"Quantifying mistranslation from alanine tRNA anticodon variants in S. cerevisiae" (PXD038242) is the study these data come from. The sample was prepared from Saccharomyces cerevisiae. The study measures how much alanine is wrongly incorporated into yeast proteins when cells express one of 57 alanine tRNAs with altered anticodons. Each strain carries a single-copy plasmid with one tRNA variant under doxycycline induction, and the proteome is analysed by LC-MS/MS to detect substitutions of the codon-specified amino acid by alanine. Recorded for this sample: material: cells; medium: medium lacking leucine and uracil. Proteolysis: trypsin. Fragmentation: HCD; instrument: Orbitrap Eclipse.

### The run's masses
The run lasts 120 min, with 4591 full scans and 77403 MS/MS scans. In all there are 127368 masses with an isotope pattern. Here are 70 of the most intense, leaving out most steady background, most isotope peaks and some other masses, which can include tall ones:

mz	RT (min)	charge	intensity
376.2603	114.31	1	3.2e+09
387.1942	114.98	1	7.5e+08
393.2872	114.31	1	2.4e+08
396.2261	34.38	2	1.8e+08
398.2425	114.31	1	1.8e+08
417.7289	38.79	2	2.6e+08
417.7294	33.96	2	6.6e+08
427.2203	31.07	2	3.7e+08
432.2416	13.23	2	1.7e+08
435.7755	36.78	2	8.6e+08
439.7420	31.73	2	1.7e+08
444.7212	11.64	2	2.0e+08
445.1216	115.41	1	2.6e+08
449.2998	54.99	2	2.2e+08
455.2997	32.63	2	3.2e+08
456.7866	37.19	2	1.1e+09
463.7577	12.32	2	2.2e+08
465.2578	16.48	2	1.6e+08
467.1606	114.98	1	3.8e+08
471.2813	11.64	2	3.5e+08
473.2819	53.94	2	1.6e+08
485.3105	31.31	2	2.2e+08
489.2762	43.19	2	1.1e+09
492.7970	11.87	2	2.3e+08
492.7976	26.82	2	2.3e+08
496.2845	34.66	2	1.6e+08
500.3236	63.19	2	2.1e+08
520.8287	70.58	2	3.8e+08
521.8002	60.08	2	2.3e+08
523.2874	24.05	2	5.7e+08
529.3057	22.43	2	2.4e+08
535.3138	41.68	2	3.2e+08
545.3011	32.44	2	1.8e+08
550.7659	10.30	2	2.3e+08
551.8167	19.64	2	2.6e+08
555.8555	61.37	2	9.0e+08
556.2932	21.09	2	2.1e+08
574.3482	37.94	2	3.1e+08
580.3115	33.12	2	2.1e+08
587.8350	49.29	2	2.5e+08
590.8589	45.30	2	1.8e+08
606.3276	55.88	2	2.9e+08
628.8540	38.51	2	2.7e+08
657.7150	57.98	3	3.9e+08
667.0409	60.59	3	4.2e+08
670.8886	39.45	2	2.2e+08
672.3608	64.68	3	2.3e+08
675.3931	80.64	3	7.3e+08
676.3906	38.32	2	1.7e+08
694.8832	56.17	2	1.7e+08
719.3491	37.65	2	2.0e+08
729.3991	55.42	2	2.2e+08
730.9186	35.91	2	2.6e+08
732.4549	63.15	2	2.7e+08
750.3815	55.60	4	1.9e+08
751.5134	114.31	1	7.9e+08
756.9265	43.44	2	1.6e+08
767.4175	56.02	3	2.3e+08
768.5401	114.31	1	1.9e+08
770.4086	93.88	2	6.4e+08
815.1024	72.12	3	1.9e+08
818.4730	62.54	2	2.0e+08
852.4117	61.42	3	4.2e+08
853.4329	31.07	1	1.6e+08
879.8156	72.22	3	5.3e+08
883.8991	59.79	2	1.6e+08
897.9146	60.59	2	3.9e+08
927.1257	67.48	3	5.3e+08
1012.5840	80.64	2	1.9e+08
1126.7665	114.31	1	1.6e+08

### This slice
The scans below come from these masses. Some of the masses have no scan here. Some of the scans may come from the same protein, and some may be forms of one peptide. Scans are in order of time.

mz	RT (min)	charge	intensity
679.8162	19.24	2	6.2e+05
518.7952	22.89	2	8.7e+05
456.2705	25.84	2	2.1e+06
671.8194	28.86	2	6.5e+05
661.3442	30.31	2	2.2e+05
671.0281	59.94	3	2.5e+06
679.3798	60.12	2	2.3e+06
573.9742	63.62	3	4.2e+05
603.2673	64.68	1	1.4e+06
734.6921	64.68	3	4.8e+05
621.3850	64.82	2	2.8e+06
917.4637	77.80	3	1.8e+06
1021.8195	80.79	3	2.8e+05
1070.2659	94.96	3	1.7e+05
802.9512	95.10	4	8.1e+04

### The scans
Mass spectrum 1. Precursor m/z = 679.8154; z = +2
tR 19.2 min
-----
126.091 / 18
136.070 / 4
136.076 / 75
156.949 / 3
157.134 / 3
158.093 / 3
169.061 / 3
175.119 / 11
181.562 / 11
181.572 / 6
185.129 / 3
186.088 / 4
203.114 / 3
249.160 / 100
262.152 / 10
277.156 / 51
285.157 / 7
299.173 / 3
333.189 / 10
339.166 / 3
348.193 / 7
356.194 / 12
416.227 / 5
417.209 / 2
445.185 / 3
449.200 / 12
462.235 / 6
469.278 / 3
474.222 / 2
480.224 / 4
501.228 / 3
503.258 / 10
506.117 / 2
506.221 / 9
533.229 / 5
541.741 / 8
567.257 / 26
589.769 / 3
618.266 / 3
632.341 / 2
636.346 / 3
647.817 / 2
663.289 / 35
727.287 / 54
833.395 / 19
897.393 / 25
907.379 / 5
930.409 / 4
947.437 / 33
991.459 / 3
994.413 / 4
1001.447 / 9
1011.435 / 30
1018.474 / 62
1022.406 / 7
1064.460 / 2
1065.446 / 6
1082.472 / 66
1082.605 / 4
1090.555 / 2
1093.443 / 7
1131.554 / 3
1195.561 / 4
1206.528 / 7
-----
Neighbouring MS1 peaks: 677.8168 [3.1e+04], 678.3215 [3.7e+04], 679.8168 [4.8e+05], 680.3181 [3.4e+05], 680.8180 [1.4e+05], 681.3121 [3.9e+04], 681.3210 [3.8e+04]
Assignments:
175.119 → y1
262.152 → y2
333.189 → y3
480.224 → y4
567.257 → y5
727.287 → y6
897.393 → y7
449.200 → y7^2
1011.435 → y8
506.221 → y8^2
1082.472 → y9
541.741 → y9^2
1195.561 → y10
277.156 → b2
348.193 → b3
462.235 → b4
632.341 → b5
158.093 → y1-NH3
416.227 → y4-CH4SO
503.258 → y5-CH4SO
663.289 → y6-CH4SO
833.395 → y7-CH4SO
947.437 → y8-CH4SO
994.413 → y8-NH3
474.222 → y8-CH4SO^2
1018.474 → y9-CH4SO
1064.460 → y9-H2O
1065.446 → y9-NH3
533.229 → y9-NH3^2
1131.554 → y10-CH4SO
589.769 → y10-NH3^2
249.160 → a2
647.817 → p-CH4SO^2
157.134 → LA-CO internal
185.129 → LA internal
186.088 → AN internal
285.157 → NK(ac) internal
299.173 → LAN internal
356.194 → ANK(ac) internal
445.185 → NK(ac)C(cam) internal
469.278 → LANK(ac) internal
126.091 → immonium K(ac)-NH3
136.076 → immonium Y
Possible identities:
#1 YLANK(ac)C(cam)SM(ox)ASR (confidence 99%)

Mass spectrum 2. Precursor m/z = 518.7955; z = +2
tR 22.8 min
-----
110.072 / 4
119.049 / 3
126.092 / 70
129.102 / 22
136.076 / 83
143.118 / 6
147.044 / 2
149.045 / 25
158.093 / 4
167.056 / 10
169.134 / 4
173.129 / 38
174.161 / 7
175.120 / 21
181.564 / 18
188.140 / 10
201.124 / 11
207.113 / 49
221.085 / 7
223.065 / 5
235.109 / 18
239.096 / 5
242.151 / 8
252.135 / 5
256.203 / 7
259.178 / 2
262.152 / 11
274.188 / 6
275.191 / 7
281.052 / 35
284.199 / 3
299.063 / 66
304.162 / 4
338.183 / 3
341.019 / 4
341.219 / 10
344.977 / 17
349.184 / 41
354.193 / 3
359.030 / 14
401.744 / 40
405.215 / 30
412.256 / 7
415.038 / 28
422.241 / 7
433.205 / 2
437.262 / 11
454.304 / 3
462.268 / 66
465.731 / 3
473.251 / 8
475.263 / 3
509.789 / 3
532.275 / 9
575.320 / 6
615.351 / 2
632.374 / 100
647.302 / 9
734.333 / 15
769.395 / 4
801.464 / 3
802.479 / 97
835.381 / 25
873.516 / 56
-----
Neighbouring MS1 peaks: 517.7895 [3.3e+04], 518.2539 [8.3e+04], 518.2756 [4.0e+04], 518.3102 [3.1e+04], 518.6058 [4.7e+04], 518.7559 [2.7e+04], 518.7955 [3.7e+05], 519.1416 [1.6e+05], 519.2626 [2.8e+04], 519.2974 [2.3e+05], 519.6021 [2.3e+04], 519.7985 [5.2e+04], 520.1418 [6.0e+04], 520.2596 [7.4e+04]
Assignments:
175.120 → y1
262.152 → y2
349.184 → y3
462.268 → y4
632.374 → y5
802.479 → y6
401.744 → y6^2
873.516 → y7
437.262 → y7^2
235.109 → b2
405.215 → b3
575.320 → b4
158.093 → y1-NH3
615.351 → y5-NH3
207.113 → a2
509.789 → p-H2O^2
173.129 → LS-CO internal
201.124 → LS internal
242.151 → AK(ac) internal
256.203 → K(ac)L-CO internal
284.199 → K(ac)L internal
341.219 → K(ac)K(ac) internal
412.256 → AK(ac)K(ac) internal
454.304 → K(ac)K(ac)L internal
126.092 → immonium K(ac)-NH3
136.076 → immonium Y
143.118 → immonium K(ac)
Possible identities:
#1 YAK(ac)K(ac)LSSR (confidence 90%)

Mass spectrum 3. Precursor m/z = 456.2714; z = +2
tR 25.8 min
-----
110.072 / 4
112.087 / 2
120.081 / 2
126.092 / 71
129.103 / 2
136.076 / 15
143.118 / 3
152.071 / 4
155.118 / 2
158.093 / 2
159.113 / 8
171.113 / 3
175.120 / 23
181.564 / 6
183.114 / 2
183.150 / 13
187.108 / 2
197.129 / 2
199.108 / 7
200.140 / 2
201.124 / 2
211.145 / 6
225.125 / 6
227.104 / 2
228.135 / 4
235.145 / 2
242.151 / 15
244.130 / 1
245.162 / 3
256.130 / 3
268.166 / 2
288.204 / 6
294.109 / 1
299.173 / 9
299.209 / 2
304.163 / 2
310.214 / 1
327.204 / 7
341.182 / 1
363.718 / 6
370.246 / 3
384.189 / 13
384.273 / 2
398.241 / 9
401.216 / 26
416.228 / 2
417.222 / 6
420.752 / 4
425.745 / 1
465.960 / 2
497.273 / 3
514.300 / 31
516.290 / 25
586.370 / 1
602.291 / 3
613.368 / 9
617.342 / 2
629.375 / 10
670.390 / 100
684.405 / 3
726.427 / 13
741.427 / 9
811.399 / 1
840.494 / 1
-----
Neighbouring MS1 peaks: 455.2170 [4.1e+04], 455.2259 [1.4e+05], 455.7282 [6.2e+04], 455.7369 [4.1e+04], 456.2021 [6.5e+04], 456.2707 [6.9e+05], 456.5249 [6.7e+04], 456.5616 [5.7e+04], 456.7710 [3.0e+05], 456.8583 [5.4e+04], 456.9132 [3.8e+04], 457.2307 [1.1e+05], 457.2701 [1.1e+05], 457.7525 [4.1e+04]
Assignments:
175.120 → y1
304.163 → y2
401.216 → y3
514.300 → y4
613.368 → y5
670.390 → y6
840.494 → y7
420.752 → y7^2
242.151 → b2
299.173 → b3
398.241 → b4
158.093 → y1-NH3
384.189 → y3-NH3
497.273 → y4-NH3
225.125 → b2-NH3
370.246 → a4
183.150 → IP-CO internal
199.108 → PE-CO internal
200.140 → K(ac)G-CO internal
211.145 → IP internal
227.104 → PE internal
228.135 → K(ac)G internal
310.214 → VIP internal
327.204 → K(ac)GV internal
112.087 → immonium R-NH3
126.092 → immonium K(ac)-NH3
143.118 → immonium K(ac)
Possible identities:
#1 AK(ac)GVIPER (confidence 99%)

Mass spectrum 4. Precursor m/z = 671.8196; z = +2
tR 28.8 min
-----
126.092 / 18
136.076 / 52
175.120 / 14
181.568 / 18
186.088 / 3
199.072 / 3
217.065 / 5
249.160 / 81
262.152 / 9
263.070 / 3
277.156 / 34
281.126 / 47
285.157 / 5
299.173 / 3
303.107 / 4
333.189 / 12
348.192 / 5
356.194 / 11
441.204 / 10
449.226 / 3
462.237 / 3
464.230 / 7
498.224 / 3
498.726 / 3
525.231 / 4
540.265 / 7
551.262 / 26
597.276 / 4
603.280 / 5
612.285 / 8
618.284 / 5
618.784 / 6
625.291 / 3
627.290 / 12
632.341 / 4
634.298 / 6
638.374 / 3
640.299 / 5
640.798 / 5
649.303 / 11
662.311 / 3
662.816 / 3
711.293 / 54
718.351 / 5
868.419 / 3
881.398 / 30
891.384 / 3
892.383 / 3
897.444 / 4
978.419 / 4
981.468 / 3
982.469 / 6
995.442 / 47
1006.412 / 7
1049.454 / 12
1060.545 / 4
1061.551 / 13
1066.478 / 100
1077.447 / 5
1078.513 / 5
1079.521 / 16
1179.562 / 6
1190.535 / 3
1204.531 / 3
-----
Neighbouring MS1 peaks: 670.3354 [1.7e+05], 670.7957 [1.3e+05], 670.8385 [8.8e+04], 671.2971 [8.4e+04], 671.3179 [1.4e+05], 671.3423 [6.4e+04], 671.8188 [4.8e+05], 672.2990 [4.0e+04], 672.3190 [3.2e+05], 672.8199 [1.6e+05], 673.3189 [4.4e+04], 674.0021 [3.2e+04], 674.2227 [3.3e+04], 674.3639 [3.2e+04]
Against scan 1, this peptide measures about 15.99 Da lighter. Shared peaks include scan 1's b2, b3, b4, b5, y1, y2 and y3. Moved by the same mass, divided by the ion's charge: that scan's y4 to 464.230, y5 to 551.262, y6 to 711.293, y7 to 881.398, y7^2 to 441.204.
Assignments:
175.120 → y1
262.152 → y2
333.189 → y3
464.230 → y4
551.262 → y5
711.293 → y6
881.398 → y7
441.204 → y7^2
995.442 → y8
498.224 → y8^2
1066.478 → y9
1179.562 → y10
277.156 → b2
348.192 → b3
462.237 → b4
632.341 → b5
978.419 → y8-NH3
1049.454 → y9-NH3
525.231 → y9-NH3^2
249.160 → a2
662.816 → p-H2O^2
186.088 → AN internal
285.157 → NK(ac) internal
299.173 → LAN internal
356.194 → ANK(ac) internal
126.092 → immonium K(ac)-NH3
136.076 → immonium Y
498.726 → y8^2 isotope
Possible identities:
#1 YLANK(ac)C(cam)SMASR (confidence 99%)

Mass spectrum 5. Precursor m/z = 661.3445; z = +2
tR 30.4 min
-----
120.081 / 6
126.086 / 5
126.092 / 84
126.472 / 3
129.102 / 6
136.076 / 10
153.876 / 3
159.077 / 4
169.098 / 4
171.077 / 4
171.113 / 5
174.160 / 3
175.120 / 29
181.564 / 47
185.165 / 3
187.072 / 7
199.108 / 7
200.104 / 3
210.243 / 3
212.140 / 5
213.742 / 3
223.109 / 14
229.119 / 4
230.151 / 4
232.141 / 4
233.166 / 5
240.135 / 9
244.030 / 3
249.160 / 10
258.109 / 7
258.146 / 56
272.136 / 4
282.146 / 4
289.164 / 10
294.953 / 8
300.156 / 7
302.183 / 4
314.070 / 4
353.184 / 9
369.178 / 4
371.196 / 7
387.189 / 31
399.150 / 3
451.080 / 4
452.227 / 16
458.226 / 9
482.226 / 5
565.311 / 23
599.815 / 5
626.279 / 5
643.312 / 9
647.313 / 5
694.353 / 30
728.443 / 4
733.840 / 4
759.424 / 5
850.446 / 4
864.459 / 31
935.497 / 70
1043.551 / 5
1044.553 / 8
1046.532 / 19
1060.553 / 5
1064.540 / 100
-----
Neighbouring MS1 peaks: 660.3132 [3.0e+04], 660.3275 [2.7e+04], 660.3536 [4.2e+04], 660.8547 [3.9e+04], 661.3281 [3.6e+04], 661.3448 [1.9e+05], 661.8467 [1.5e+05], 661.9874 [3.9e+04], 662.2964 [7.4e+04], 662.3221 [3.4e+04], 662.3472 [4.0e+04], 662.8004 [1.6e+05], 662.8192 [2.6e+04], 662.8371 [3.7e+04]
Assignments:
175.120 → y1
289.164 → y2
452.227 → y3
565.311 → y4
694.353 → y5
864.459 → y6
935.497 → y7
1064.540 → y8
258.146 → b2
387.189 → b3
458.226 → b4
272.136 → y2-NH3
1046.532 → y8-H2O
240.135 → b2-H2O
369.178 → b3-H2O
230.151 → a2
282.146 → K(ac)E-H2O internal
300.156 → K(ac)E internal
353.184 → K(ac)EA-H2O internal
371.196 → K(ac)EA internal
126.092 → immonium K(ac)-NH3
136.076 → immonium Y
Possible identities:
#1 SK(ac)EAK(ac)ELYNR (confidence 90%)

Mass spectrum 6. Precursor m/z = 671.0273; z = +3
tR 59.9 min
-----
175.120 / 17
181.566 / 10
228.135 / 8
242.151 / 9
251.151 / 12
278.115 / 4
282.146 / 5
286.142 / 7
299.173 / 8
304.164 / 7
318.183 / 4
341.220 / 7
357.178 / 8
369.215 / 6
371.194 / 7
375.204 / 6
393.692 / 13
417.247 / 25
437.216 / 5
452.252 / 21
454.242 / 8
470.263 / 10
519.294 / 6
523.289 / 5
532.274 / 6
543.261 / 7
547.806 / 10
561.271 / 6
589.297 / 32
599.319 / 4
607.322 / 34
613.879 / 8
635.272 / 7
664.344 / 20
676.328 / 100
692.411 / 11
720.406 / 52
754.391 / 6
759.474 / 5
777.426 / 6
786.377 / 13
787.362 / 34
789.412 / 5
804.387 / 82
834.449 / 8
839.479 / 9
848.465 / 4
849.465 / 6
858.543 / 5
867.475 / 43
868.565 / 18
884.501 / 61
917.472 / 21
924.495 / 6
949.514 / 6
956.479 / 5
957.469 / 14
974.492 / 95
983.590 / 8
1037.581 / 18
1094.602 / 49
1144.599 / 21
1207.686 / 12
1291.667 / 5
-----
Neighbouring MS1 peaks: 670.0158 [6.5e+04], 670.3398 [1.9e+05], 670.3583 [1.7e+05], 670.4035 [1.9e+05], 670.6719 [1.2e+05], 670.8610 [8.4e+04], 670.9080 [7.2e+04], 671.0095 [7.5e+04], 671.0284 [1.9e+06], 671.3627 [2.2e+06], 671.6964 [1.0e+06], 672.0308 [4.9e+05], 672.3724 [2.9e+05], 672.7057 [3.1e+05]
Assignments:
175.120 → y1
304.164 → y2
417.247 → y3
532.274 → y4
589.297 → y5
676.328 → y6
804.387 → y7
917.472 → y8
974.492 → y9
1144.599 → y10
1291.667 → y11
251.151 → b2
437.216 → b4
607.322 → b5
720.406 → b6
867.475 → b7
1037.581 → b8
519.294 → b8^2
1094.602 → b9
547.806 → b9^2
1207.686 → b10
786.377 → y7-H2O
787.362 → y7-NH3
393.692 → y7-H2O^2
956.479 → y9-H2O
957.469 → y9-NH3
849.465 → b7-H2O
692.411 → a6
839.479 → a7
228.135 → K(ac)G internal
242.151 → LQ internal
286.142 → GDL internal
299.173 → GLQ internal
318.183 → FK(ac) internal
341.220 → K(ac)GL internal
357.178 → GEK(ac) internal
375.204 → FK(ac)G internal
470.263 → GEK(ac)L internal
Possible identities:
#1 LHGEK(ac)LFK(ac)GLQSGDLER (confidence 90%)

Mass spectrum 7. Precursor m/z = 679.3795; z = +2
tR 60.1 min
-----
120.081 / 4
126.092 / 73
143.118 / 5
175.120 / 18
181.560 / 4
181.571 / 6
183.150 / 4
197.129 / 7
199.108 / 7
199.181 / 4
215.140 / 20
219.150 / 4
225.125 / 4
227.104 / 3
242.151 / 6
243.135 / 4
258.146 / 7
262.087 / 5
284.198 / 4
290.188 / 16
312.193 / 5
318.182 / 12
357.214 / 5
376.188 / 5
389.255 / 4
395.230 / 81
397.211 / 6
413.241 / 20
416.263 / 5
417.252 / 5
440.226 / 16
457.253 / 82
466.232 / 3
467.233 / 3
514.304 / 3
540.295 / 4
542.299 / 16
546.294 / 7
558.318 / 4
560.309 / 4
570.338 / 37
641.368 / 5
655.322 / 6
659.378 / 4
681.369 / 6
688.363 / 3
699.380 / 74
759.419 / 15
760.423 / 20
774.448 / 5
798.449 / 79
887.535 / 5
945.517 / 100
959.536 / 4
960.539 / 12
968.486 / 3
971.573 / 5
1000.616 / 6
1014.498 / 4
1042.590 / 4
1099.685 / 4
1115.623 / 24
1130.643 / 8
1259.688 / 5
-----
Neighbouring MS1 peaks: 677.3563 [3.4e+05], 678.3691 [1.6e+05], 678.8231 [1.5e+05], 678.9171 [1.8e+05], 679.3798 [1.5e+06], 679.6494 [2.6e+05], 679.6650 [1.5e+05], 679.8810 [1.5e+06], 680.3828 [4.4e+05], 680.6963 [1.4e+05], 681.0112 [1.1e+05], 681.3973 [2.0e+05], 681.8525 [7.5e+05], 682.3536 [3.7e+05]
Assignments:
175.120 → y1
457.253 → y4
570.338 → y5
699.380 → y6
798.449 → y7
945.517 → y8
1115.623 → y9
558.318 → y9^2
243.135 → b2
413.241 → b3
560.309 → b4
659.378 → b5
440.226 → y4-NH3
681.369 → y6-H2O
225.125 → b2-H2O
395.230 → b3-H2O
542.299 → b4-H2O
641.368 → b5-H2O
215.140 → a2
284.198 → IK(ac) internal
290.188 → K(ac)F-CO internal
318.182 → K(ac)F internal
376.188 → FVE internal
417.252 → K(ac)FV internal
546.294 → K(ac)FVE internal
120.081 → immonium F
126.092 → immonium K(ac)-NH3
143.118 → immonium K(ac)
Possible identities:
#1 EIK(ac)FVEIPANR (confidence 99%)

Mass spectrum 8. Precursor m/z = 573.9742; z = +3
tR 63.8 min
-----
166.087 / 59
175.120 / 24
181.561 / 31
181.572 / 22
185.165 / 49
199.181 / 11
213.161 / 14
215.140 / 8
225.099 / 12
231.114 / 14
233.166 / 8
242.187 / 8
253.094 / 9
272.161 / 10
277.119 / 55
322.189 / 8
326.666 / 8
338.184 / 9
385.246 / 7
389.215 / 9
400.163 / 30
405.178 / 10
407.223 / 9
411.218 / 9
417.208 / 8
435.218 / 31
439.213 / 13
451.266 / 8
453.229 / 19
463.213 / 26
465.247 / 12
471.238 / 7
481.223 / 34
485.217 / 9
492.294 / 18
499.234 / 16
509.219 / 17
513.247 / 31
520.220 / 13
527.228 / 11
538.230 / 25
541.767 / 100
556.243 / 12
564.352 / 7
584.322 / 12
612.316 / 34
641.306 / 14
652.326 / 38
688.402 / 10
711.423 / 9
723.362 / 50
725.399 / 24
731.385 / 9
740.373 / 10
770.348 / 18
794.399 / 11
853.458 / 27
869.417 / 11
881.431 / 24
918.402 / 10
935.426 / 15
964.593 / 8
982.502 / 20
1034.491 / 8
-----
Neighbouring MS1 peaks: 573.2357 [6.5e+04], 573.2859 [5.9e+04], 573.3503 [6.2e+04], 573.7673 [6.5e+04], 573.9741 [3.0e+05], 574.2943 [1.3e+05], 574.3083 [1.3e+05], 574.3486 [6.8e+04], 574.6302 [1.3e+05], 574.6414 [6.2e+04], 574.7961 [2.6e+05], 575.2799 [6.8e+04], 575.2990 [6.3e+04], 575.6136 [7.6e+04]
Assignments:
175.120 → y1
322.189 → y2
492.294 → y3
652.326 → y4
326.666 → y4^2
723.362 → y5
794.399 → y6
881.431 → y7
451.266 → b4
564.352 → b5
711.423 → b6
199.181 → a2
Possible identities:
#1 ILSHLFQSAAC(cam)K(ac)FR (confidence 99%)

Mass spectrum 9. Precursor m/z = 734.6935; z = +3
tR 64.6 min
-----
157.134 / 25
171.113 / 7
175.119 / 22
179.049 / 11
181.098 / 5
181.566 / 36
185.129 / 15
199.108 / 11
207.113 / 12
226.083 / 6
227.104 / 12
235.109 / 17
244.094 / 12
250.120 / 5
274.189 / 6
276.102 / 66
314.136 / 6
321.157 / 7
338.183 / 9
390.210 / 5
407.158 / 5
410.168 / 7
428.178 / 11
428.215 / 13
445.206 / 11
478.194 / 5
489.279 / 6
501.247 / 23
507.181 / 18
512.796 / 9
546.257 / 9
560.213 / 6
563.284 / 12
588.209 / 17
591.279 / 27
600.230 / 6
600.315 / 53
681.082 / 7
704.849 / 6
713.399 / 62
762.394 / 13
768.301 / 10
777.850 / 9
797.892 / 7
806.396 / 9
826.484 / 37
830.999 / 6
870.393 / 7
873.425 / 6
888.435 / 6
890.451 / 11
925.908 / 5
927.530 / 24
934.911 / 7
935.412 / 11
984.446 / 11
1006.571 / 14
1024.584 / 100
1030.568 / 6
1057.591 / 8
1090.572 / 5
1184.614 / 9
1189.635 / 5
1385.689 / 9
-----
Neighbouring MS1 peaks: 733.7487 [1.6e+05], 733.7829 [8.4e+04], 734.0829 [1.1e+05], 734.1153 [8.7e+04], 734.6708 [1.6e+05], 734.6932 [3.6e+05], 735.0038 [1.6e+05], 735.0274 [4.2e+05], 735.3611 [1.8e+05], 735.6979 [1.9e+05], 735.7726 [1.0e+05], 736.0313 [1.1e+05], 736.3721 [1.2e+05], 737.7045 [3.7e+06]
Assignments:
175.119 → y1
338.183 → y2
501.247 → y3
600.315 → y4
713.399 → y5
826.484 → y6
927.530 → y7
1024.584 → y8
512.796 → y8^2
1184.614 → y9
1385.689 → y11
806.396 → y13^2
185.129 → b2
428.215 → b4
591.279 → b5
321.157 → y2-NH3
1006.571 → y8-H2O
157.134 → a2
563.284 → a5
171.113 → PT-CO internal
181.098 → PT-H2O internal
199.108 → PT internal
226.083 → EN-H2O internal
227.104 → PE internal
244.094 → EN internal
314.136 → PES internal
407.158 → ENY internal
428.178 → PESN internal
588.209 → PESNC(cam) internal
Possible identities:
#1 AIENYPESNC(cam)PTLIVYYR (confidence 99%)

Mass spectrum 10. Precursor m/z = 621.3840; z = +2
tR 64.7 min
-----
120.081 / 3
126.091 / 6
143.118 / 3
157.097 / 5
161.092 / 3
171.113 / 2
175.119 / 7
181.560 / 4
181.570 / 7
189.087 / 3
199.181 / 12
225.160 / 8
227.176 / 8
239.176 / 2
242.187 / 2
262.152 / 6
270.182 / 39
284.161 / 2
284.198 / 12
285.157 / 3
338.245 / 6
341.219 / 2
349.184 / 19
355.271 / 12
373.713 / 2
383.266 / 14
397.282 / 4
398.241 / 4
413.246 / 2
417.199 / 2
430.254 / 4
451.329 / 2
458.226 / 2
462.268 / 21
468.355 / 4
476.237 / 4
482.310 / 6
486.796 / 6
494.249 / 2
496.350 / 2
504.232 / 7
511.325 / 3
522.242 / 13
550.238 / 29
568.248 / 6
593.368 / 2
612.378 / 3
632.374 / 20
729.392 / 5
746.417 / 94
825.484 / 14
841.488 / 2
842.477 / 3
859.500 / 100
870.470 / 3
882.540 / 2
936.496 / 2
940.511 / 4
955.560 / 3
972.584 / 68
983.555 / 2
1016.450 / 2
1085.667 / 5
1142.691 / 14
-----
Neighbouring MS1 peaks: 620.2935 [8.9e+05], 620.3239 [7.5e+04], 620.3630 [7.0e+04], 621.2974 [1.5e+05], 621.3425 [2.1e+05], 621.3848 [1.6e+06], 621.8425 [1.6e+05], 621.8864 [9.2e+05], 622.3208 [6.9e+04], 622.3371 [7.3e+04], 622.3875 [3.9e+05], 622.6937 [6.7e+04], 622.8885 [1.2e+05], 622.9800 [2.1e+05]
Assignments:
175.119 → y1
262.152 → y2
349.184 → y3
462.268 → y4
632.374 → y5
746.417 → y6
373.713 → y6^2
859.500 → y7
430.254 → y7^2
972.584 → y8
486.796 → y8^2
1085.667 → y9
1142.691 → y10
157.097 → b2
270.182 → b3
383.266 → b4
496.350 → b5
729.392 → y6-NH3
841.488 → y7-H2O
842.477 → y7-NH3
955.560 → y8-NH3
593.368 → b6-NH3
242.187 → a3
355.271 → a4
468.355 → a5
612.378 → p-H2O^2
171.113 → GI internal
199.181 → IL-CO internal
227.176 → IL internal
284.198 → K(ac)L internal
285.157 → NK(ac) internal
341.219 → LLN internal
397.282 → GILL internal
398.241 → LNK(ac) internal
511.325 → LLNK(ac) internal
126.091 → immonium K(ac)-NH3
143.118 → immonium K(ac)
Possible identities:
#1 VGILLNK(ac)LSSR (confidence 99%)

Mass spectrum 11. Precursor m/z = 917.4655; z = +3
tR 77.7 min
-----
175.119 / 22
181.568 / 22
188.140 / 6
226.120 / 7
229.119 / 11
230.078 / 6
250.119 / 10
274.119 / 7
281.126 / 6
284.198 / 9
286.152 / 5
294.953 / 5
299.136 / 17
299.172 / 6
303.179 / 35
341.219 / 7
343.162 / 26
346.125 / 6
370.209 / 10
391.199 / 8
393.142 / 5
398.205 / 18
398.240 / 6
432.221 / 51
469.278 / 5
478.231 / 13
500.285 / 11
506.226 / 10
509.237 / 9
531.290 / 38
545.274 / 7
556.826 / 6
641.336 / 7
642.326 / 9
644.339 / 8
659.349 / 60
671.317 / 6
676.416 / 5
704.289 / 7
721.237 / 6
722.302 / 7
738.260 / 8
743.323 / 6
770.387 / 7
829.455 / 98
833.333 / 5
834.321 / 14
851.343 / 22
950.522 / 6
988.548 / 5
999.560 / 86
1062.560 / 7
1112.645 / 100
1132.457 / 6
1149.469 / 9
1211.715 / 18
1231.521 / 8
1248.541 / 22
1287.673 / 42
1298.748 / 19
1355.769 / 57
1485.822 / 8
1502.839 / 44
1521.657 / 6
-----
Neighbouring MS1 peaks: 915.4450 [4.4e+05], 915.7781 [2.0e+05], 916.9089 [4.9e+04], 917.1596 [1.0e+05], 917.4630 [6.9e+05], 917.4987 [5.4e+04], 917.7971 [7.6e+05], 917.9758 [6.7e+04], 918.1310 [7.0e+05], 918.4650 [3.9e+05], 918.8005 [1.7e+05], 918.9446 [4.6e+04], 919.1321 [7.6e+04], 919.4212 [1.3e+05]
Assignments:
175.119 → y1
303.179 → y2
432.221 → y3
531.290 → y4
659.349 → y5
829.455 → y6
999.560 → y7
500.285 → y7^2
1112.645 → y8
556.826 → y8^2
1211.715 → y9
1298.748 → y10
1355.769 → y11
1502.839 → y12
950.522 → y16^2
229.119 → b2
343.162 → b3
506.226 → b4
722.302 → b6
851.343 → b7
1149.469 → b10
1248.541 → b11
286.152 → y2-NH3
641.336 → y5-H2O
642.326 → y5-NH3
1485.822 → y12-NH3
704.289 → b6-H2O
833.333 → b7-H2O
834.321 → b7-NH3
1231.521 → b11-NH3
1521.657 → b14-H2O
478.231 → a4
230.078 → DN internal
281.126 → PSN-H2O internal
284.198 → LK(ac) internal
299.136 → PSN internal
299.172 → K(ac)Q internal
341.219 → K(ac)K(ac) internal
346.125 → SEE internal
391.199 → VFGS internal
393.142 → DNY internal
398.205 → PSNV internal
398.240 → K(ac)QV internal
469.278 → K(ac)K(ac)Q internal
545.274 → PSNVF internal
Possible identities:
#1 IDNYSEEPSNVFGSVLK(ac)K(ac)QVEQR (confidence 90%)

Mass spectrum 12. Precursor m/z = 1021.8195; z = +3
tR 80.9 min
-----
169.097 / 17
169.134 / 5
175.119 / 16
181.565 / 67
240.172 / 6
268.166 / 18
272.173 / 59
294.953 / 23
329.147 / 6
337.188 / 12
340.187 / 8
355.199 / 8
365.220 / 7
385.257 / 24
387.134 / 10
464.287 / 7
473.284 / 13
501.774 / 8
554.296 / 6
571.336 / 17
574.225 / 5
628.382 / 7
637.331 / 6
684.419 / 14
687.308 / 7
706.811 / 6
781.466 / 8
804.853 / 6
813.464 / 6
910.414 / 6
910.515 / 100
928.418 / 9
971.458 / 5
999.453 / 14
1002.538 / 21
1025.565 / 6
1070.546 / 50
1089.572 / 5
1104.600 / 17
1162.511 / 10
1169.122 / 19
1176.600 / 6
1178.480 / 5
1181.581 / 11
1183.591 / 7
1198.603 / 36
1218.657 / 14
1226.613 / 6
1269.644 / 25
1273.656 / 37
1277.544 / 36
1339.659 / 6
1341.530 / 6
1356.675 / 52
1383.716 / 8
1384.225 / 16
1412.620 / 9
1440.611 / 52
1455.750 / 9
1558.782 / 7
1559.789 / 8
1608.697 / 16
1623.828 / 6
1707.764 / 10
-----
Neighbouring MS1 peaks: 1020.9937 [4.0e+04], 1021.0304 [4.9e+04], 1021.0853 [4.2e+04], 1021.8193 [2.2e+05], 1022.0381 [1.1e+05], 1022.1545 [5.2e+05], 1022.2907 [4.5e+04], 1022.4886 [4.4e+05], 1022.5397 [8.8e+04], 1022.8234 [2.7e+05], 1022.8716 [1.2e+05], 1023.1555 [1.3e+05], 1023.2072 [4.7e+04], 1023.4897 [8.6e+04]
Assignments:
175.119 → y1
272.173 → y2
385.257 → y3
571.336 → y4
684.419 → y5
813.464 → y6
910.515 → y7
1070.546 → y8
1198.603 → y9
1269.644 → y10
1356.675 → y11
1455.750 → y12
1623.828 → y14
329.147 → b3
928.418 → b8
999.453 → b9
1162.511 → b10
1277.544 → b11
1440.611 → b12
1608.697 → b14
804.853 → b14^2
1707.764 → b15
1181.581 → y9-NH3
1339.659 → y11-NH3
910.414 → b8-H2O
971.458 → a9
1412.620 → a12
169.097 → PA internal
268.166 → PAV internal
340.187 → PEL internal
355.199 → PAVS internal
387.134 → C(cam)PE internal
554.296 → PAVSAQ internal
Possible identities:
#1 VNDFDISHAYDYPAVSAQC(cam)PELWIPR (confidence 99%)

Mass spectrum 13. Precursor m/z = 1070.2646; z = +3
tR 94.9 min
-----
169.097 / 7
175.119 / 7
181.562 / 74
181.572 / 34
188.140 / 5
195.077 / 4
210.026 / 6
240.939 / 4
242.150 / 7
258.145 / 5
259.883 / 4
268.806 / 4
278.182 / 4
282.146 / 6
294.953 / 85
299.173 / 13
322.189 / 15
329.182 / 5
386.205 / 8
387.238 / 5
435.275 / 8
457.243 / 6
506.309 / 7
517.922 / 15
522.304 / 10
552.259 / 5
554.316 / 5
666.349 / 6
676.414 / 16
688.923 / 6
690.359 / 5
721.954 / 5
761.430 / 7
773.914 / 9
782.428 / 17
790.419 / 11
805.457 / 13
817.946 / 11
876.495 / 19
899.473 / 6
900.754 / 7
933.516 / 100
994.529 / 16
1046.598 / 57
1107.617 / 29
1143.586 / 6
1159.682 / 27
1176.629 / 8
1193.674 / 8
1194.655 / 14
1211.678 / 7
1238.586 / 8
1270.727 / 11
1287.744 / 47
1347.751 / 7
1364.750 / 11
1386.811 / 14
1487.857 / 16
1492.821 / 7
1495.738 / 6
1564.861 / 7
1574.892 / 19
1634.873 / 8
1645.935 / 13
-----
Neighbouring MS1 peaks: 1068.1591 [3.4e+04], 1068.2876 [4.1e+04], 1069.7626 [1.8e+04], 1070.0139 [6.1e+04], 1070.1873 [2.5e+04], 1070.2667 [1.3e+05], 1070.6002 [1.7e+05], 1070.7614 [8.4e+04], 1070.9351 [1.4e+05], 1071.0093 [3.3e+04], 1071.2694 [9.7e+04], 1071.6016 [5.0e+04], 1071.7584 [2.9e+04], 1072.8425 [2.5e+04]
Assignments:
175.119 → y1
322.189 → y2
435.275 → y3
506.309 → y4
676.414 → y5
805.457 → y6
876.495 → y7
933.516 → y8
1046.598 → y9
1159.682 → y10
1287.744 → y11
1386.811 → y12
1487.857 → y13
1574.892 → y14
1645.935 → y15
522.304 → b5
994.529 → b10
1107.617 → b11
554.316 → b11^2
1194.655 → b12
1364.750 → b13
1492.821 → b14
782.428 → b15^2
1634.873 → b16
817.946 → b16^2
1270.727 → y11-NH3
761.430 → b8-H2O
1176.629 → b12-H2O
773.914 → b15-NH3^2
242.150 → QI internal
258.145 → SK(ac) internal
299.173 → K(ac)Q internal
329.182 → LTN internal
386.205 → SK(ac)Q internal
457.243 → SK(ac)QA internal
Possible identities:
#1 LISHAGSLTNLSK(ac)QAASTVQILGAEK(ac)ALFR (confidence 90%)

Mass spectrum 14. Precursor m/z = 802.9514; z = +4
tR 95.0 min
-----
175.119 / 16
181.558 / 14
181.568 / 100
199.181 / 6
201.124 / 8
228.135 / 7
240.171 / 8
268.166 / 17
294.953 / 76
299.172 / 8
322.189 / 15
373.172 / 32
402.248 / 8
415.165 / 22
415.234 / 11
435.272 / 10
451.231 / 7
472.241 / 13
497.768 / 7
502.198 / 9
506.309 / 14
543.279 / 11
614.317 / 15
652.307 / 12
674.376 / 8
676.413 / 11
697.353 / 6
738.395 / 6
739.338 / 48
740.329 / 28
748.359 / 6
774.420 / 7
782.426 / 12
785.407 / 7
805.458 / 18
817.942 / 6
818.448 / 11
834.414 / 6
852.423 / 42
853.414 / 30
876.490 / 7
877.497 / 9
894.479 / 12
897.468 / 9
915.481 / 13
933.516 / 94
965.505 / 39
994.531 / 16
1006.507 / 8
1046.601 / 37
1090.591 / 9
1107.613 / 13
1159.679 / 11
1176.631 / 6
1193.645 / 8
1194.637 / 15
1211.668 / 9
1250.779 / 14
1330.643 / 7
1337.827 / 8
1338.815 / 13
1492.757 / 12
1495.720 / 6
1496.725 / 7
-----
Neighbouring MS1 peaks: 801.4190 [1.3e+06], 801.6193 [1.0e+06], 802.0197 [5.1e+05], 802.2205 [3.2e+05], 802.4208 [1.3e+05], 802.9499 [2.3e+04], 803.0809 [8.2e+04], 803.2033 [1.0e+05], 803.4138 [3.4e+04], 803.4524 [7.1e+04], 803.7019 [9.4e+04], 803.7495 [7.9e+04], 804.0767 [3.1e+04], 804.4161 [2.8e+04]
Same neutral mass as scan 13, at another charge and at about the same time. Recurring here: that scan's y3, y4, y5, y6, y7, y8, y9 and y10.
Assignments:
175.119 → y1
322.189 → y2
435.272 → y3
506.309 → y4
676.413 → y5
805.458 → y6
876.490 → y7
933.516 → y8
1046.601 → y9
1159.679 → y10
877.497 → y24^3
994.531 → b10
497.768 → b10^2
1107.613 → b11
1194.637 → b12
782.426 → b15^2
817.942 → b16^2
1090.591 → b11-NH3
1176.631 → b12-H2O
674.376 → b13-NH3^2
738.395 → b14-NH3^2
1193.645 → b24-H2O^2
199.181 → a2
818.448 → b16^2 isotope
Possible identities:
#1 LISHAGSLTNLSK(ac)QAASTVQILGAEK(ac)ALFR (confidence 90%)

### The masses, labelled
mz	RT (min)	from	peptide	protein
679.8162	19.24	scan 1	YLANK(ac)C(cam)SM(ox)ASR	NOP56
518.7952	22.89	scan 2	YAK(ac)K(ac)LSSR	RSN1
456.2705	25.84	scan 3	AK(ac)GVIPER	PLP2
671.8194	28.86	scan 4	YLANK(ac)C(cam)SMASR	NOP56
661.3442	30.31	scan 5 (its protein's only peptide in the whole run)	SK(ac)EAK(ac)ELYNR	ADA2 (rests on one peptide)
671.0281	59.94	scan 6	LHGEK(ac)LFK(ac)GLQSGDLER	NOP56
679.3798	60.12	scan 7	EIK(ac)FVEIPANR	PLP2
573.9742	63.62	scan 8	ILSHLFQSAAC(cam)K(ac)FR	PLP2
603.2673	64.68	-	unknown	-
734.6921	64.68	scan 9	AIENYPESNC(cam)PTLIVYYR	PLP2
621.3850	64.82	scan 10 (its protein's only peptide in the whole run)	VGILLNK(ac)LSSR	STE3 (rests on one peptide)
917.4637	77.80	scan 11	IDNYSEEPSNVFGSVLK(ac)K(ac)QVEQR	NOP56
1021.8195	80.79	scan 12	VNDFDISHAYDYPAVSAQC(cam)PELWIPR	RSN1
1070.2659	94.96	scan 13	LISHAGSLTNLSK(ac)QAASTVQILGAEK(ac)ALFR	NOP56
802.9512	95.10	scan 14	LISHAGSLTNLSK(ac)QAASTVQILGAEK(ac)ALFR	NOP56

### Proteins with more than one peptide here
- Scans 1, 4, 6, 11, 13 and 14: 4 peptides of Nucleolar protein 56 (NOP56, Q12460). These scans cover residues 133-149, 315-344 and 378-411 of its 504 residues.
- Scans 2 and 12: 2 peptides of Uncharacterized protein RSN1 (RSN1, Q03516). These scans cover residues 188-195 and 848-873 of its 953 residues.
- Scans 3, 7, 8 and 9: 4 peptides of Phosducin-like protein 2 (PLP2, Q12017). These scans cover residues 25-32 and 152-194 of its 286 residues.